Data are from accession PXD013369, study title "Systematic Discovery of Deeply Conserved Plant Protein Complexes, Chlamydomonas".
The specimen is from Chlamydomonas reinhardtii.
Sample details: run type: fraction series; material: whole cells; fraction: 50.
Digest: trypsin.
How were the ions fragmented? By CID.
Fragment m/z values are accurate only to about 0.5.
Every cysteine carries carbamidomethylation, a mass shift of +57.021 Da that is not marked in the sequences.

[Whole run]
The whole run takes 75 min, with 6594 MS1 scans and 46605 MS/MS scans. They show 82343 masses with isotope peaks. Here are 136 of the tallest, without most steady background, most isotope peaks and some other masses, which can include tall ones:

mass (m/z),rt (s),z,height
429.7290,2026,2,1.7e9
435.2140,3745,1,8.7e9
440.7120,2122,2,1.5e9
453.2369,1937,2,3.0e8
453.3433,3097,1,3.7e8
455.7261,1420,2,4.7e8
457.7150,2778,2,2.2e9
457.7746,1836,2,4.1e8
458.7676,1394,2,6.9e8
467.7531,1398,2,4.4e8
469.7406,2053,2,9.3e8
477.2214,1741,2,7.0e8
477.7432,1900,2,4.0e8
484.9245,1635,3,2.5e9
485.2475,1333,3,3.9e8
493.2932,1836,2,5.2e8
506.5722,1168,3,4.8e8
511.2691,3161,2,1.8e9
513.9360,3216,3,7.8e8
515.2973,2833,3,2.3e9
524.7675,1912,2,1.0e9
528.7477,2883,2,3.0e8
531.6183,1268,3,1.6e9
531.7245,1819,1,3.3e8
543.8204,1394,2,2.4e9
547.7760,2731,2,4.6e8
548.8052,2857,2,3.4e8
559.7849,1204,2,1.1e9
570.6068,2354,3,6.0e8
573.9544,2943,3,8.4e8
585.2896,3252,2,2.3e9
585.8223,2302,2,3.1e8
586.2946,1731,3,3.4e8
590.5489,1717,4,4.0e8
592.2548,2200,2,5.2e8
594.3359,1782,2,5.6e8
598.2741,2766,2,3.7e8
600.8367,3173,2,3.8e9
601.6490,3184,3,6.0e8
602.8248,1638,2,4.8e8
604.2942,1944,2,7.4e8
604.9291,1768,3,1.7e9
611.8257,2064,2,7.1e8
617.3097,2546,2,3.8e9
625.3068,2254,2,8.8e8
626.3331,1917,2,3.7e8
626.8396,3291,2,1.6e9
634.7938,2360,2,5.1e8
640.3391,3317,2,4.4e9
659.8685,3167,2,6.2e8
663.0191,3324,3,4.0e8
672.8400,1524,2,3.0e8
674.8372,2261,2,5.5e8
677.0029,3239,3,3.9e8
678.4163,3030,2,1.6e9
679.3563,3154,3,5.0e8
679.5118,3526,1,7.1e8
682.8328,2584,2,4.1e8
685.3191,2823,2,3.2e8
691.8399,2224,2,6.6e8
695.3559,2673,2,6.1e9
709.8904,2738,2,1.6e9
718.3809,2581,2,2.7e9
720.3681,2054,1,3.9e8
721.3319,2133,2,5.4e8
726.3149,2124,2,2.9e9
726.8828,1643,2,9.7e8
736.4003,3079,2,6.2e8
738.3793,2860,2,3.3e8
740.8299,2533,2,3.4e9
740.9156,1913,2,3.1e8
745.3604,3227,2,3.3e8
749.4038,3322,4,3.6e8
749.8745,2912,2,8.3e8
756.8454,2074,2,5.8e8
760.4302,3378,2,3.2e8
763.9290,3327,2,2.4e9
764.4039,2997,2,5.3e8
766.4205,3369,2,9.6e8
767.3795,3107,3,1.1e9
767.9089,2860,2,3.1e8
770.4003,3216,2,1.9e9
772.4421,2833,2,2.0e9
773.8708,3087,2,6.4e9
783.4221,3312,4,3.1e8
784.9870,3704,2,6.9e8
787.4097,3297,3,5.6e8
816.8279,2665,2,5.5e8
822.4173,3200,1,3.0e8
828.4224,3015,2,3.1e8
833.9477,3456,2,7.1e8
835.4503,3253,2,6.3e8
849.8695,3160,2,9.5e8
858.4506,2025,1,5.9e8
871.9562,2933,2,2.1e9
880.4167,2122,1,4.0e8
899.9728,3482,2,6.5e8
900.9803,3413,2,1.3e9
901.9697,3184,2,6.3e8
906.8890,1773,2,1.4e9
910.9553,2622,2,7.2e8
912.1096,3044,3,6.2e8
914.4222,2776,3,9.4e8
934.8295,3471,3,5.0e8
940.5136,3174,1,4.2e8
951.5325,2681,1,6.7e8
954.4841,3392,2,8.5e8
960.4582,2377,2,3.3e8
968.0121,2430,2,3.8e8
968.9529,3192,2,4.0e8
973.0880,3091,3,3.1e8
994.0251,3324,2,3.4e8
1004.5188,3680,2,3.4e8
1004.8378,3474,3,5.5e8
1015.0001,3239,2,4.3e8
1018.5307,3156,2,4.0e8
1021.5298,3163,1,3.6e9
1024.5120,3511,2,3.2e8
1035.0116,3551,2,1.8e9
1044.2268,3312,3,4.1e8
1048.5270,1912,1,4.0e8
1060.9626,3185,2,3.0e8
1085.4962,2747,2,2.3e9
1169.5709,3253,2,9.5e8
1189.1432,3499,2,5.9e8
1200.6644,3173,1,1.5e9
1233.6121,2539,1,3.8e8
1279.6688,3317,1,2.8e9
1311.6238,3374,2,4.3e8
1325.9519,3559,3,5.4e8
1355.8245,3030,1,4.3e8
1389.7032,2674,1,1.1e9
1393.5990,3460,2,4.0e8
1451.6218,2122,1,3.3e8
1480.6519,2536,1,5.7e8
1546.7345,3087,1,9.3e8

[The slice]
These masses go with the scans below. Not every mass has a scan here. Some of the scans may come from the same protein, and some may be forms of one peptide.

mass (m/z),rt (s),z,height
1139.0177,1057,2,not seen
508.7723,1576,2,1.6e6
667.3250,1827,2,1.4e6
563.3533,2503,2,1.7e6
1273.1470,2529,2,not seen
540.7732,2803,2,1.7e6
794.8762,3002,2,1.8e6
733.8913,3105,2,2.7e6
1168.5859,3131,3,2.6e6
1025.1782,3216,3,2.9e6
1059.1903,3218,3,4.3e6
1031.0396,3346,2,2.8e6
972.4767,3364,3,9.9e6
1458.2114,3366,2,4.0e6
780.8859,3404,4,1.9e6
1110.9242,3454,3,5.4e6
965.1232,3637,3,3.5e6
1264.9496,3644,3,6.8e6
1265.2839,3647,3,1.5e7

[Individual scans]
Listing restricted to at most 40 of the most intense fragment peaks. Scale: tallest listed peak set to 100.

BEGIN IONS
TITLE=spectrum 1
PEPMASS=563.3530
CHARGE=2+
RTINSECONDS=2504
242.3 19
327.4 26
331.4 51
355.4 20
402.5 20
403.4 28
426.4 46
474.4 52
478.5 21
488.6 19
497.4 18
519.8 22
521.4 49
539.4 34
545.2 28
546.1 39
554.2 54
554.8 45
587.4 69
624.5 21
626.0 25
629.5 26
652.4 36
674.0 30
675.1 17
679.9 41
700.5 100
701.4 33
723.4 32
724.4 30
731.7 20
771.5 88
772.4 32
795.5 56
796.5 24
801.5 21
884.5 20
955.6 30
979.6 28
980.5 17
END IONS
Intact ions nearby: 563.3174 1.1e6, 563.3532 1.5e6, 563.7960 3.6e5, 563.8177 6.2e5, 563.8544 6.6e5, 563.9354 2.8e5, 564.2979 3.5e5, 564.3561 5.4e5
Proposed peptide: VAALAAQVAALK
Match probability: 99%
Peak identities:
331.4	y3 +ALK
402.5	y4 +A
629.5	y6 +QV
700.5	y7 +A
771.5	y8 +A
884.5	y9 +L
955.6	y10 +A
478.5	y10 2+
355.4	b4
426.4	b5 +A
497.4	b6 +A
795.5	b9 +QVA
979.6	b11 +AL
242.3	b3 or y2-H2O
554.2	precursor-H2O 2+
701.4	y7 isotope
772.4	y8 isotope
796.5	b9 isotope
980.5	b11 isotope

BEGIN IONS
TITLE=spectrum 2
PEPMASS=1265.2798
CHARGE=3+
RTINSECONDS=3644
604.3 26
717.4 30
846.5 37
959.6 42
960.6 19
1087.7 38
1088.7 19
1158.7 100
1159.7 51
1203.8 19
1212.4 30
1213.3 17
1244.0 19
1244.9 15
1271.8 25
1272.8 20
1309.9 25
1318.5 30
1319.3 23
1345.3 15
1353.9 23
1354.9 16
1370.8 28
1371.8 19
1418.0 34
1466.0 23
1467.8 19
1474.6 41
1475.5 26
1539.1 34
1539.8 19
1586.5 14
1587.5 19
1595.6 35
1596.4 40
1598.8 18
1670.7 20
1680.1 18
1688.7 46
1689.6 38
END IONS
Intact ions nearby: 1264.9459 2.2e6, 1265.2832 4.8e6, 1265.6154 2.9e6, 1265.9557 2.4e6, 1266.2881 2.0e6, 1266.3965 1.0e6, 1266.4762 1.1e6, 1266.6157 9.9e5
Proposed peptide: LLNLGCATGHPSFVMSCSFTN(deam)QVIAQLELWNER
Match probability: 45%
Alternative assignments: LLNLGCATGHPSFVMSCSFTNQ(deam)VIAQLELWNER - 25%; LLN(deam)LGCATGHPSFVMSCSFTNQVIAQLELWNER - 5%
Positional isomers that this scan does not fully resolve.
Peak identities for the leading candidate:
604.3	y4
717.4	y5 +L
846.5	y6 +E
959.6	y7 +L
1087.7	y8 +Q
1158.7	y9 +A
1271.8	y10 +I
1370.8	y11 +V
1670.7	y29 2+
1467.8	b14
1598.8	b15 +M
1212.4	b22 2+
1318.5	b24 2+ +VI
1418.0	b26 2+ +AQ
1474.6	b27 2+ +L
1539.1	b28 2+ +E
1595.6	b29 2+ +L
1688.7	b30 2+ +W
1203.8	b22-H2O 2+
1309.9	b24-H2O 2+
1345.3	b25-H2O 2+
1466.0	b27-H2O 2+
1680.1	b30-H2O 2+
960.6	y7 isotope
1088.7	y8 isotope
1159.7	y9 isotope
1272.8	y10 isotope
1371.8	y11 isotope

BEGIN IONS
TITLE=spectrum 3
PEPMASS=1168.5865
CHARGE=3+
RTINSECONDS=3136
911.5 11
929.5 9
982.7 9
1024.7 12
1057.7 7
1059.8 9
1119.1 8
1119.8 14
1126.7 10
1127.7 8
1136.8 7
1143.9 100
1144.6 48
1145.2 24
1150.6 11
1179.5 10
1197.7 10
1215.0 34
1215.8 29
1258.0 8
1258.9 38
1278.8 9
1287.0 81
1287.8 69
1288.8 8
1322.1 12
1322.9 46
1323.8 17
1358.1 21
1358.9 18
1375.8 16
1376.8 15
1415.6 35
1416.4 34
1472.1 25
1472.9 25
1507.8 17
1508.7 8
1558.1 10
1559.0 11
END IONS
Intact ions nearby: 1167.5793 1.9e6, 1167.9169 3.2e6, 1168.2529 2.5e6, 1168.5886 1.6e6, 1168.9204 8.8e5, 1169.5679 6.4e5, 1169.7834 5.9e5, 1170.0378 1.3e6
Proposed peptide: LMAATALDAAGSAAPAAGGEGGEGKPAAGGFSN(deam)LLDSVK isolated at M+2
Match probability: 65%
Alternative assignments: LMAATALDAAGSAAPAAGGEGGEGKPAAGGFSNLLDSVK isolated at M+3 - 25%
Deamidation and a 13C precursor both add about 1 Da.
Peak identities for the leading candidate:
1024.7	y22 2+
1143.9	y25 2+ +PAA
1215.0	y27 2+ +AA
1258.9	y28 2+ +S
1287.0	y29 2+ +G
1322.9	y30 2+ +A
1415.6	y32 2+ +DA
1472.1	y33 2+ +L
1507.8	y34 2+ +A
929.5	b10
911.5	b10-H2O
1126.7	b13-H2O
1197.7	b14-H2O
1127.7	b13-H2O isotope

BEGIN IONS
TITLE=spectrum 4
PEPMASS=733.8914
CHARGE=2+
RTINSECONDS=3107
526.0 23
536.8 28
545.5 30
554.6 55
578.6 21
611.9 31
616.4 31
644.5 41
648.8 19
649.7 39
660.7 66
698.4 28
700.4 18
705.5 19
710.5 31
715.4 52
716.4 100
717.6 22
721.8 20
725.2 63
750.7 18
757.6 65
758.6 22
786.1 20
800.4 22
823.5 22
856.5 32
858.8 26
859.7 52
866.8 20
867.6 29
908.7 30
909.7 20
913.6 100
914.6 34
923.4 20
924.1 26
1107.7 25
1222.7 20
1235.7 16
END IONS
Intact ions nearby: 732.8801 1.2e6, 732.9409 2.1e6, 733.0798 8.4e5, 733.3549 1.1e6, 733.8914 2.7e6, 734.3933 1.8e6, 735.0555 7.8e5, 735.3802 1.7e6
Proposed peptide: FPDGHGVIVLAEGR
Match probability: 99%
Peak identities:
545.5	y5
644.5	y6 +V
757.6	y7 +I
856.5	y8 +V
913.6	y9 +G
526.0	y10 2+ +H
1107.7	y11 +G
554.6	y11 2+
1222.7	y12 +D
611.9	y12 2+
660.7	y13 2+ +P
710.5	b7
823.5	b8 +I
1235.7	b12
725.2	precursor-H2O 2+
758.6	y7 isotope
914.6	y9 isotope

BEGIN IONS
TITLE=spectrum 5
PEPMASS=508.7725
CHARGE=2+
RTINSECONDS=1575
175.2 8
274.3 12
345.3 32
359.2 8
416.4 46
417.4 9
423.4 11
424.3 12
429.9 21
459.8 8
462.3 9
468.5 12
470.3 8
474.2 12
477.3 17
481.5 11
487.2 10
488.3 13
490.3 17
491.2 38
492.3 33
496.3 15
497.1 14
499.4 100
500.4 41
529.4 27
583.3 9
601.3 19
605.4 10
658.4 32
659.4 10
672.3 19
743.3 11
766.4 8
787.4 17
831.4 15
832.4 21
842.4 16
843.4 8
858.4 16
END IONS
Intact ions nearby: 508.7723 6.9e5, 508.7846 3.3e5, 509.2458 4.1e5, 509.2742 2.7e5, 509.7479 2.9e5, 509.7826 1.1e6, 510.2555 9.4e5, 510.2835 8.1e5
Proposed peptide: ASAEELAAVR
Match probability: 99%
Peak identities:
175.2	y1 +R
274.3	y2 +V
345.3	y3 +A
416.4	y4 +A
529.4	y5 +L
658.4	y6 +E
787.4	y7 +E
858.4	y8 +A
429.9	y8 2+
359.2	b4
488.3	b5 +E
601.3	b6 +L
672.3	b7 +A
743.3	b8 +A
842.4	b9 +V
470.3	b5-H2O
583.3	b6-H2O
499.4	precursor-H2O 2+
417.4	y4 isotope
659.4	y6 isotope
843.4	b9 isotope

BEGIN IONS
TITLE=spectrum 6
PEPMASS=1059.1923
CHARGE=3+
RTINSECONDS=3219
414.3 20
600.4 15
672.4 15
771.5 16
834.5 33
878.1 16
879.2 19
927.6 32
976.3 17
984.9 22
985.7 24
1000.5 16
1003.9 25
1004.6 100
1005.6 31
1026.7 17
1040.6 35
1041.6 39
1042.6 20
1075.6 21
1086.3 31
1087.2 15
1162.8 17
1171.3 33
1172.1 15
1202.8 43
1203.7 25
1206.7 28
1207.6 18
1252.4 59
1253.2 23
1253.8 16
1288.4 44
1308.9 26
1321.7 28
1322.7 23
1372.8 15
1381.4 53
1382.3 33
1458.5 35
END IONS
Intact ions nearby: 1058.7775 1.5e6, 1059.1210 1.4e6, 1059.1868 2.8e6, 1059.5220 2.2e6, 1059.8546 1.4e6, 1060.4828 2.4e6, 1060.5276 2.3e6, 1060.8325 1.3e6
Proposed peptide: MKNNAIVGNIGHFDNEVDMAGLYAWPGIK isolated at M+1
Match probability: 85%
Peak identities:
414.3	y4
600.4	y5 +W
834.5	y7 +YA
1004.6	y9 +GL
1075.6	y10 +A
1206.7	y11 +M
1321.7	y12 +D
1202.8	y22 2+
1308.9	y24 2+ +IV
672.4	b6
771.5	b7 +V
878.1	b16 2+
927.6	b17 2+ +V
984.9	b18 2+ +D
1086.3	b20 2+ +MA
1171.3	b22 2+ +GL
1288.4	b24 2+ +YA
1381.4	b25 2+ +W
1041.6	b19-H2O 2+
1252.4	y23 2+ or b23 2+
1458.5	y27 2+ or b27 2+
1005.6	y9 isotope
1207.6	y11 isotope
1322.7	y12 isotope

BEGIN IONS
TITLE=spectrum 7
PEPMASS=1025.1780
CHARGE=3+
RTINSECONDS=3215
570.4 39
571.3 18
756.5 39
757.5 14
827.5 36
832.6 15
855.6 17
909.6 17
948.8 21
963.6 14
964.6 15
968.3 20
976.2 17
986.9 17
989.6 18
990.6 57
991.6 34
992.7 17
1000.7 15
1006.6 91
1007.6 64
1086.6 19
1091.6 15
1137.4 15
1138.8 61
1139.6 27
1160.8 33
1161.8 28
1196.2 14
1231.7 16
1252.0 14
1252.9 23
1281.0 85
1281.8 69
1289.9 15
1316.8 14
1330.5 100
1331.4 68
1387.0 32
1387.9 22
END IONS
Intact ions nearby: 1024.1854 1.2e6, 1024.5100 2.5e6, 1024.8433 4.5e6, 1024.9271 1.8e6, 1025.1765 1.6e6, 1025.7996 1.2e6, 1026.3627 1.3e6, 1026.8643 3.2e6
Proposed peptide: NNAIVGNIGHFDNEVDMAGLYAWPGIKR isolated at M+2
Match probability: 85%
Peak identities:
570.4	y5
756.5	y6 +W
827.5	y7 +A
1160.8	y10 +GLY
1231.7	y11 +A
968.3	y17 2+
1138.8	y20 2+ +GHF
1281.0	y23 2+ +GNI
1330.5	y24 2+ +V
1387.0	y25 2+ +I
948.8	y26 3+ +A
986.9	y27 3+ +N
855.6	b16 2+
1086.6	y9-NH3
976.2	b19-H2O 2+
990.6	y8 or b10
1252.0	b23 2+ or y22 2+
571.3	y5 isotope
757.5	y6 isotope
1161.8	y10 isotope

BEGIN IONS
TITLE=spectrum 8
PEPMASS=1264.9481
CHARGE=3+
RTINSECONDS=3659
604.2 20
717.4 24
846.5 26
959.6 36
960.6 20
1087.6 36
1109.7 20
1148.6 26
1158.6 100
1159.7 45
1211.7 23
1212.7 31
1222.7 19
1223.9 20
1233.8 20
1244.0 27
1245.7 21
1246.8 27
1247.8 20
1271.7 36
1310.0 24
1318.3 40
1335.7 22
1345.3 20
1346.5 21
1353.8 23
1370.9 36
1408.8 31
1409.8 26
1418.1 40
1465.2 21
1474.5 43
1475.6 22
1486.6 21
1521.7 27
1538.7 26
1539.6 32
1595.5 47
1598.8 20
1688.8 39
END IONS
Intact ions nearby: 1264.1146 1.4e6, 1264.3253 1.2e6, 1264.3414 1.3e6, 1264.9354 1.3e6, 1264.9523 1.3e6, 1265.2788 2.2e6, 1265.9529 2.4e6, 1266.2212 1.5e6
Proposed peptide: LLNLGCATGHPSFVMSCSFTNQVIAQLELWNER
Match probability: 90%
Peak identities:
604.2	y4
717.4	y5 +L
846.5	y6 +E
959.6	y7 +L
1087.6	y8 +Q
1158.6	y9 +A
1271.7	y10 +I
1370.9	y11 +V
1598.8	b15
1318.3	b24 2+
1353.8	b25 2+ +A
1418.1	b26 2+ +Q
1474.5	b27 2+ +L
1538.7	b28 2+ +E
1595.5	b29 2+ +L
1688.8	b30 2+ +W
1408.8	b26-H2O 2+
1465.2	b27-H2O 2+
960.6	y7 isotope
1159.7	y9 isotope

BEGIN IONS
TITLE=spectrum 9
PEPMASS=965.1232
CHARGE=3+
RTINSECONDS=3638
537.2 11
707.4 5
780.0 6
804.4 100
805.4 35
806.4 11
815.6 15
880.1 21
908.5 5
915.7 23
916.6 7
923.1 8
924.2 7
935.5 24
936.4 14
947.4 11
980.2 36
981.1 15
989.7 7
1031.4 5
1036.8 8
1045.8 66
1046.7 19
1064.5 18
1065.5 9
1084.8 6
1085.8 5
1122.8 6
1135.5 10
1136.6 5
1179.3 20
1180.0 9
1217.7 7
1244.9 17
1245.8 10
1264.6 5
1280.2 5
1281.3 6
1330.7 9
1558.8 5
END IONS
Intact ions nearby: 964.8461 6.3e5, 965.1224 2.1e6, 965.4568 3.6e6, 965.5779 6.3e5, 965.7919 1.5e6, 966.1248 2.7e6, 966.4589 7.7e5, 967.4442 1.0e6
Proposed peptide: DIAEADFGRLEIDLAEAEMPGLMACR
Match probability: 99%
Peak identities:
537.2	y4
707.4	y6 +GL
804.4	y7 +P
935.5	y8 +M
1064.5	y9 +E
1135.5	y10 +A
1264.6	y11 +E
1217.7	b11
1330.7	b12 +I
1558.8	b14 +DL
780.0	b14 2+
815.6	b15 2+ +A
880.1	b16 2+ +E
915.7	b17 2+ +A
980.2	b18 2+ +E
1045.8	b19 2+ +M
1122.8	b21 2+ +PG
1179.3	b22 2+ +L
1244.9	b23 2+ +M
1280.2	b24 2+ +A
947.4	a9
1036.8	b19-H2O 2+ or b19-NH3 2+
805.4	y7 isotope
936.4	y8 isotope
1065.5	y9 isotope
1136.6	y10 isotope

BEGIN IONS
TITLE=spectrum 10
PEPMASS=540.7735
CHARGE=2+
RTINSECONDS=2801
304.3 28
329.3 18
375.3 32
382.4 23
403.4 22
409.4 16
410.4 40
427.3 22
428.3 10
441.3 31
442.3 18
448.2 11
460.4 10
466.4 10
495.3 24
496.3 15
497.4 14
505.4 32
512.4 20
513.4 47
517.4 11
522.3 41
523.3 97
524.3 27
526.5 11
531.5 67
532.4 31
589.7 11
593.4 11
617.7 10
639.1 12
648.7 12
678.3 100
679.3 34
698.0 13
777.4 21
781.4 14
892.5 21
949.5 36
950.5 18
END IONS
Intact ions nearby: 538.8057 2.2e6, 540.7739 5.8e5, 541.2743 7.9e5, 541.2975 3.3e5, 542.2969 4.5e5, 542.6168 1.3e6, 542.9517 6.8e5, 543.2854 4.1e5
Proposed peptide: MGDVFAEIAK
Match probability: 99%
Peak identities:
460.4	y4
678.3	y6 +FA
777.4	y7 +V
892.5	y8 +D
949.5	y9 +G
679.3	y6 isotope
950.5	y9 isotope

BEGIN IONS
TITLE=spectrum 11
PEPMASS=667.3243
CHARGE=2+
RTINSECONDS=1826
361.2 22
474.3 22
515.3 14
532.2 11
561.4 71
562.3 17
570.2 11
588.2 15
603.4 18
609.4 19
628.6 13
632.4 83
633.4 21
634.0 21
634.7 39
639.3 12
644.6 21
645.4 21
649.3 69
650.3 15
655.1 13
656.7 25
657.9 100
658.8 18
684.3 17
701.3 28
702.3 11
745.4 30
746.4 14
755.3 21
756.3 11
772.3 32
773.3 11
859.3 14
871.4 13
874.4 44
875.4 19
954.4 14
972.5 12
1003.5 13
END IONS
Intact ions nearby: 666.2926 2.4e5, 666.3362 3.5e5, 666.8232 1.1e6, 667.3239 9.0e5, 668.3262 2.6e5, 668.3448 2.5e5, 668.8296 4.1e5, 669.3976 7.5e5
Proposed peptide: GANSEEIASLDAR isolated at M+1
Match probability: 99%
Peak identities:
361.2	y3 +DAR
474.3	y4 +L
561.4	y5 +S
632.4	y6 +A
745.4	y7 +I
874.4	y8 +E
1003.5	y9 +E
588.2	b6
701.3	b7 +I
772.3	b8 +A
859.3	b9 +S
972.5	b10 +L
570.2	b6-H2O
684.3	b7-NH3
755.3	b8-NH3
954.4	b10-H2O
657.9	precursor-H2O 2+
562.3	y5 isotope
633.4	y6 isotope
702.3	b7 isotope
746.4	y7 isotope
756.3	b8-NH3 isotope
773.3	b8 isotope
875.4	y8 isotope

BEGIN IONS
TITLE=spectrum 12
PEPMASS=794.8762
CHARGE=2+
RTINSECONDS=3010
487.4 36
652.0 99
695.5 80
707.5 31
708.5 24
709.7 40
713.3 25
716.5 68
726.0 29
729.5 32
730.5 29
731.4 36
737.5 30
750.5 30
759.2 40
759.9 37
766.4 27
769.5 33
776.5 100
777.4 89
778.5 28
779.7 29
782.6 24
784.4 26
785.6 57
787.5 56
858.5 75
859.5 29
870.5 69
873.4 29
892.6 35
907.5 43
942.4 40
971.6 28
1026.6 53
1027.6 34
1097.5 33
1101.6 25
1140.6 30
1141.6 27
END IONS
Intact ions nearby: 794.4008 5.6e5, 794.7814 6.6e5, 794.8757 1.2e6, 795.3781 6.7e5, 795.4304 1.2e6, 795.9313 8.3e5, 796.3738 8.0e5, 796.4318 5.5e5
Proposed peptide: AGDGDSDLAAGLEELR
Match probability: 90%
Peak identities:
716.5	y6
787.5	y7 +A
858.5	y8 +A
971.6	y9 +L
731.4	b8
873.4	b10 +AA
750.5	y15-H2O 2+
713.3	b8-H2O
784.4	b9-H2O
785.6	precursor-H2O 2+
859.5	y8 isotope

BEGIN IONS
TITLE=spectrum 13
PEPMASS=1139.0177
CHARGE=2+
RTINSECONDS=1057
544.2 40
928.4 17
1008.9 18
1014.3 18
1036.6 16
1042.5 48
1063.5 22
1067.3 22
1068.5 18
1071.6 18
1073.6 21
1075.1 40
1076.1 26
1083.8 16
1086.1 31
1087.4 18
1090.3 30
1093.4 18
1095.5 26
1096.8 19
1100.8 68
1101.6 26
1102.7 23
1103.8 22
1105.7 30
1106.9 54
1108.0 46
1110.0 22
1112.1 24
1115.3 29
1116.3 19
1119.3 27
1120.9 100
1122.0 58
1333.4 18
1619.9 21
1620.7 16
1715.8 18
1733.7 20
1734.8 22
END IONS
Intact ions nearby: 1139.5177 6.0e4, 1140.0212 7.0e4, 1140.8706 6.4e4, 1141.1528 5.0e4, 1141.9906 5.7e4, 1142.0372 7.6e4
Proposed peptide: AATSNAAAGTGACSSAGGGAAAPSANR
Match probability: 60%
Peak identities:
544.2	y5
928.4	y11
1333.4	y15
1619.9	y19
1733.7	b22
1087.4	b13-NH3
1715.8	b22-H2O
1734.8	b22 isotope

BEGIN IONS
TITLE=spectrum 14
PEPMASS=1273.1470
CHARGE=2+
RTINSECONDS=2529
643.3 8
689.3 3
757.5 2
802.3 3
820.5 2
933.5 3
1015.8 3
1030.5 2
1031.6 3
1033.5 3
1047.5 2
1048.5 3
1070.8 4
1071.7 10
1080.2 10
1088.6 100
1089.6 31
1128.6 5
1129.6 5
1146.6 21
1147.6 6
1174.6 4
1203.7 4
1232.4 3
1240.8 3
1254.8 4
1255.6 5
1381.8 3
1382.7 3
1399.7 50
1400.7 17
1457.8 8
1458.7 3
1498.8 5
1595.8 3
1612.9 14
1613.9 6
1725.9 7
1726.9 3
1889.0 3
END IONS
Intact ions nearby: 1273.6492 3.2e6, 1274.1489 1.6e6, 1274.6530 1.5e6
Proposed peptide: LSADQAAYINVPVDGPYKPAHYR
Match probability: 99%
Peak identities:
643.3	y5
1031.6	y8 +PYK
1088.6	y9 +G
1203.7	y10 +D
1399.7	y12 +PV
1498.8	y13 +V
1612.9	y14 +N
1725.9	y15 +I
1889.0	y16 +Y
1080.2	y19 2+ +QAA
820.5	b8
933.5	b9 +I
1047.5	b10 +N
1146.6	b11 +V
1457.8	b14 +PVD
1381.8	y12-H2O
1595.8	y14-NH3
802.3	b8-H2O
1030.5	b10-NH3
1128.6	b11-H2O
1129.6	b11-NH3
1089.6	y9 isotope
1147.6	b11 isotope
1400.7	y12 isotope
1458.7	b14 isotope
1613.9	y14 isotope
1726.9	y15 isotope

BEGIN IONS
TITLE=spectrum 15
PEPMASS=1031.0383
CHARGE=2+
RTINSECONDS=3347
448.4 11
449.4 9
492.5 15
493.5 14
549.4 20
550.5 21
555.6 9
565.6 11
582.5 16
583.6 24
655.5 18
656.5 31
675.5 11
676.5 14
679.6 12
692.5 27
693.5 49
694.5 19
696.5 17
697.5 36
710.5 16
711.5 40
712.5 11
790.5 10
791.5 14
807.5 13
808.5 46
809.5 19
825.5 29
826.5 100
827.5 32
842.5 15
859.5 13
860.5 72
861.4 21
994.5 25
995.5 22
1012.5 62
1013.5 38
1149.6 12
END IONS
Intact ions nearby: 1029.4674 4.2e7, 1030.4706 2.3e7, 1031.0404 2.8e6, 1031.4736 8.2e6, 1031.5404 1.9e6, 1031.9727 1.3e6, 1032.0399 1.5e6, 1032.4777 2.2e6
Proposed peptide: ALAASVSALQSELQSELDTK
Match probability: 60%
Peak identities:
692.5	y6
1149.6	y10

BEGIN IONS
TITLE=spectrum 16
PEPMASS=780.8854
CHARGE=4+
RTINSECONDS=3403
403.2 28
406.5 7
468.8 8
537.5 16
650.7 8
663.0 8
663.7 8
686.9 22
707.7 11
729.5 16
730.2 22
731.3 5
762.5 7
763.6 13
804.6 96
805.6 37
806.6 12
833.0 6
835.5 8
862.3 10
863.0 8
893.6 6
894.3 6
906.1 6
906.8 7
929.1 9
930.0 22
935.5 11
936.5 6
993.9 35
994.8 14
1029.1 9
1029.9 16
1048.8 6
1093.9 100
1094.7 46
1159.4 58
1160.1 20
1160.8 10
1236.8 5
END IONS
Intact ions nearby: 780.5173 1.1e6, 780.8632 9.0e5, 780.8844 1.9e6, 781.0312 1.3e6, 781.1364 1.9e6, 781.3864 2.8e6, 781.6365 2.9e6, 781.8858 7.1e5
Relative to scan 9, this peptide measures about 227.16 Da heavier. Shared peaks include scan 9's y4, y6, y7 and y8. Shifted by that mass, divided by the ion's charge: that scan's b14 2+ to 893.6 (b16 2+ here), b15 2+ to 929.1 (b17 2+ here), b16 2+ to 993.9 (b18 2+ here), b18 2+ to 1093.9 (b20 2+ here), b19 2+ to 1159.4 (b21 2+ here).
Proposed peptide: VKDIAEADFGRLEIDLAEAEMPGLMACR
Match probability: 90%
Peak identities:
406.5	y3 +ACR
537.5	y4 +M
650.7	y5 +L
707.7	y6 +G
804.6	y7 +P
403.2	y7 2+
935.5	y8 +M
893.6	b16 2+
929.1	b17 2+ +A
993.9	b18 2+ +E
663.0	b18 3+
1093.9	b20 2+ +AE
1159.4	b21 2+ +M
862.3	b24 3+ +PGL
906.1	b25 3+ +M
1029.1	b19 2+ or y18-H2O 2+
805.6	y7 isotope
936.5	y8 isotope

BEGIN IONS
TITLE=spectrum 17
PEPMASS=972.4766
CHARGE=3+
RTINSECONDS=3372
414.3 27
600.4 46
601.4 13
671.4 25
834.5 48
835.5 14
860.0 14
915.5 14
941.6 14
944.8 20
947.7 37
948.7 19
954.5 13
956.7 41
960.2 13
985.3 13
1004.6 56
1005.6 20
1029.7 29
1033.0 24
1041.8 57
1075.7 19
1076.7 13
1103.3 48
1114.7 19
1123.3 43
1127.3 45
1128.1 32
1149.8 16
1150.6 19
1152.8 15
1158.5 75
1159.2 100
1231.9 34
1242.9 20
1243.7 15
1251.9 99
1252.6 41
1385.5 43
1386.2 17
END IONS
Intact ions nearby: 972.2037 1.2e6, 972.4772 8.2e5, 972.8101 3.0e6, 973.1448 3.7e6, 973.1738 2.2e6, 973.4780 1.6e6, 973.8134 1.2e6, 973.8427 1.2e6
Proposed peptide: NNAIVGNIGHFDNEVDMAGLYAWPGIK
Match probability: 90%
Peak identities:
414.3	y4
600.4	y5 +W
671.4	y6 +A
834.5	y7 +Y
1004.6	y9 +GL
1075.7	y10 +A
1252.6	b12
956.7	b18 2+
985.3	b19 2+ +G
1041.8	b20 2+ +L
1123.3	b21 2+ +Y
1158.5	b22 2+ +A
1385.5	b26 2+
954.5	y17-H2O 2+
1149.8	b22-H2O 2+
947.7	y8 or b18-H2O 2+
1251.9	b23 2+ or y23 2+
601.4	y5 isotope
1005.6	y9 isotope
1076.7	y10 isotope

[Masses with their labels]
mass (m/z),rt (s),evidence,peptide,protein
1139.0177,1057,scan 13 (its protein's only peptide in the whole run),AATSNAAAGTGACSSAGGGAAAPSANR (uncertain),"Uncharacterized protein (A0A2K3CV86), if the peptide is right (rests on one peptide)"
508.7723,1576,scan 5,ASAEELAAVR,Uncharacterized protein (A8IFZ1)
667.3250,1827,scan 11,GANSEEIASLDAR isolated at M+1,Uncharacterized protein (A8IFZ1)
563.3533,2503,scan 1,VAALAAQVAALK,Uncharacterized protein (A8IFZ1)
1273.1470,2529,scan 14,LSADQAAYINVPVDGPYKPAHYR,Adenosylhomocysteinase (A8IXE0)
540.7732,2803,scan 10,MGDVFAEIAK,Uncharacterized protein (A8IFZ1)
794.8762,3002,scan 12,AGDGDSDLAAGLEELR,Uncharacterized protein (A8IFZ1)
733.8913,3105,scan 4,FPDGHGVIVLAEGR,Adenosylhomocysteinase (A8IXE0)
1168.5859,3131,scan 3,LMAATALDAAGSAAPAAGGEGGEGKPAAGGFSN(deam)LLDSVK isolated at M+2 (uncertain),Uncharacterized protein (A8IFZ1)
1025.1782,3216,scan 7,NNAIVGNIGHFDNEVDMAGLYAWPGIKR isolated at M+2,Adenosylhomocysteinase (A8IXE0)
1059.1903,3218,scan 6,MKNNAIVGNIGHFDNEVDMAGLYAWPGIK isolated at M+1,Adenosylhomocysteinase (A8IXE0)
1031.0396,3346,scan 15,ALAASVSALQSELQSELDTK (uncertain),"Uncharacterized protein (A8IFZ1), if the peptide is right"
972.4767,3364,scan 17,NNAIVGNIGHFDNEVDMAGLYAWPGIK,Adenosylhomocysteinase (A8IXE0)
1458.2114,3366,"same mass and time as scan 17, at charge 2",NNAIVGNIGHFDNEVDMAGLYAWPGIK,Adenosylhomocysteinase (A8IXE0)
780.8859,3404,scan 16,VKDIAEADFGRLEIDLAEAEMPGLMACR,Adenosylhomocysteinase (A8IXE0)
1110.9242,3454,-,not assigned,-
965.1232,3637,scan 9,DIAEADFGRLEIDLAEAEMPGLMACR,Adenosylhomocysteinase (A8IXE0)
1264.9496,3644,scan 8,LLNLGCATGHPSFVMSCSFTNQVIAQLELWNER,Adenosylhomocysteinase (A8IXE0)
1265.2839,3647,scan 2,LLNLGCATGHPSFVMSCSFTN(deam)QVIAQLELWNER (only a guess),"Adenosylhomocysteinase (A8IXE0), if the peptide is right"

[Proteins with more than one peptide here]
- Scans 1, 3, 5, 10, 11 and 12: 6 peptides of Uncharacterized protein (CHLRE_03g161550v5, A8IFZ1). These scans cover residues 463-478, 481-492, 613-651, 674-683 and 708-730 of its 1122 residues. Scan 15 may belong here too.
- Scans 4, 6, 7, 8, 9, 14, 16 and 17: 8 peptides of Adenosylhomocysteinase (CHLRE_03g204250v5, A8IXE0). These scans cover residues 15-42, 338-367, 379-425 and 460-482 of its 483 residues. Scan 2 may belong here too.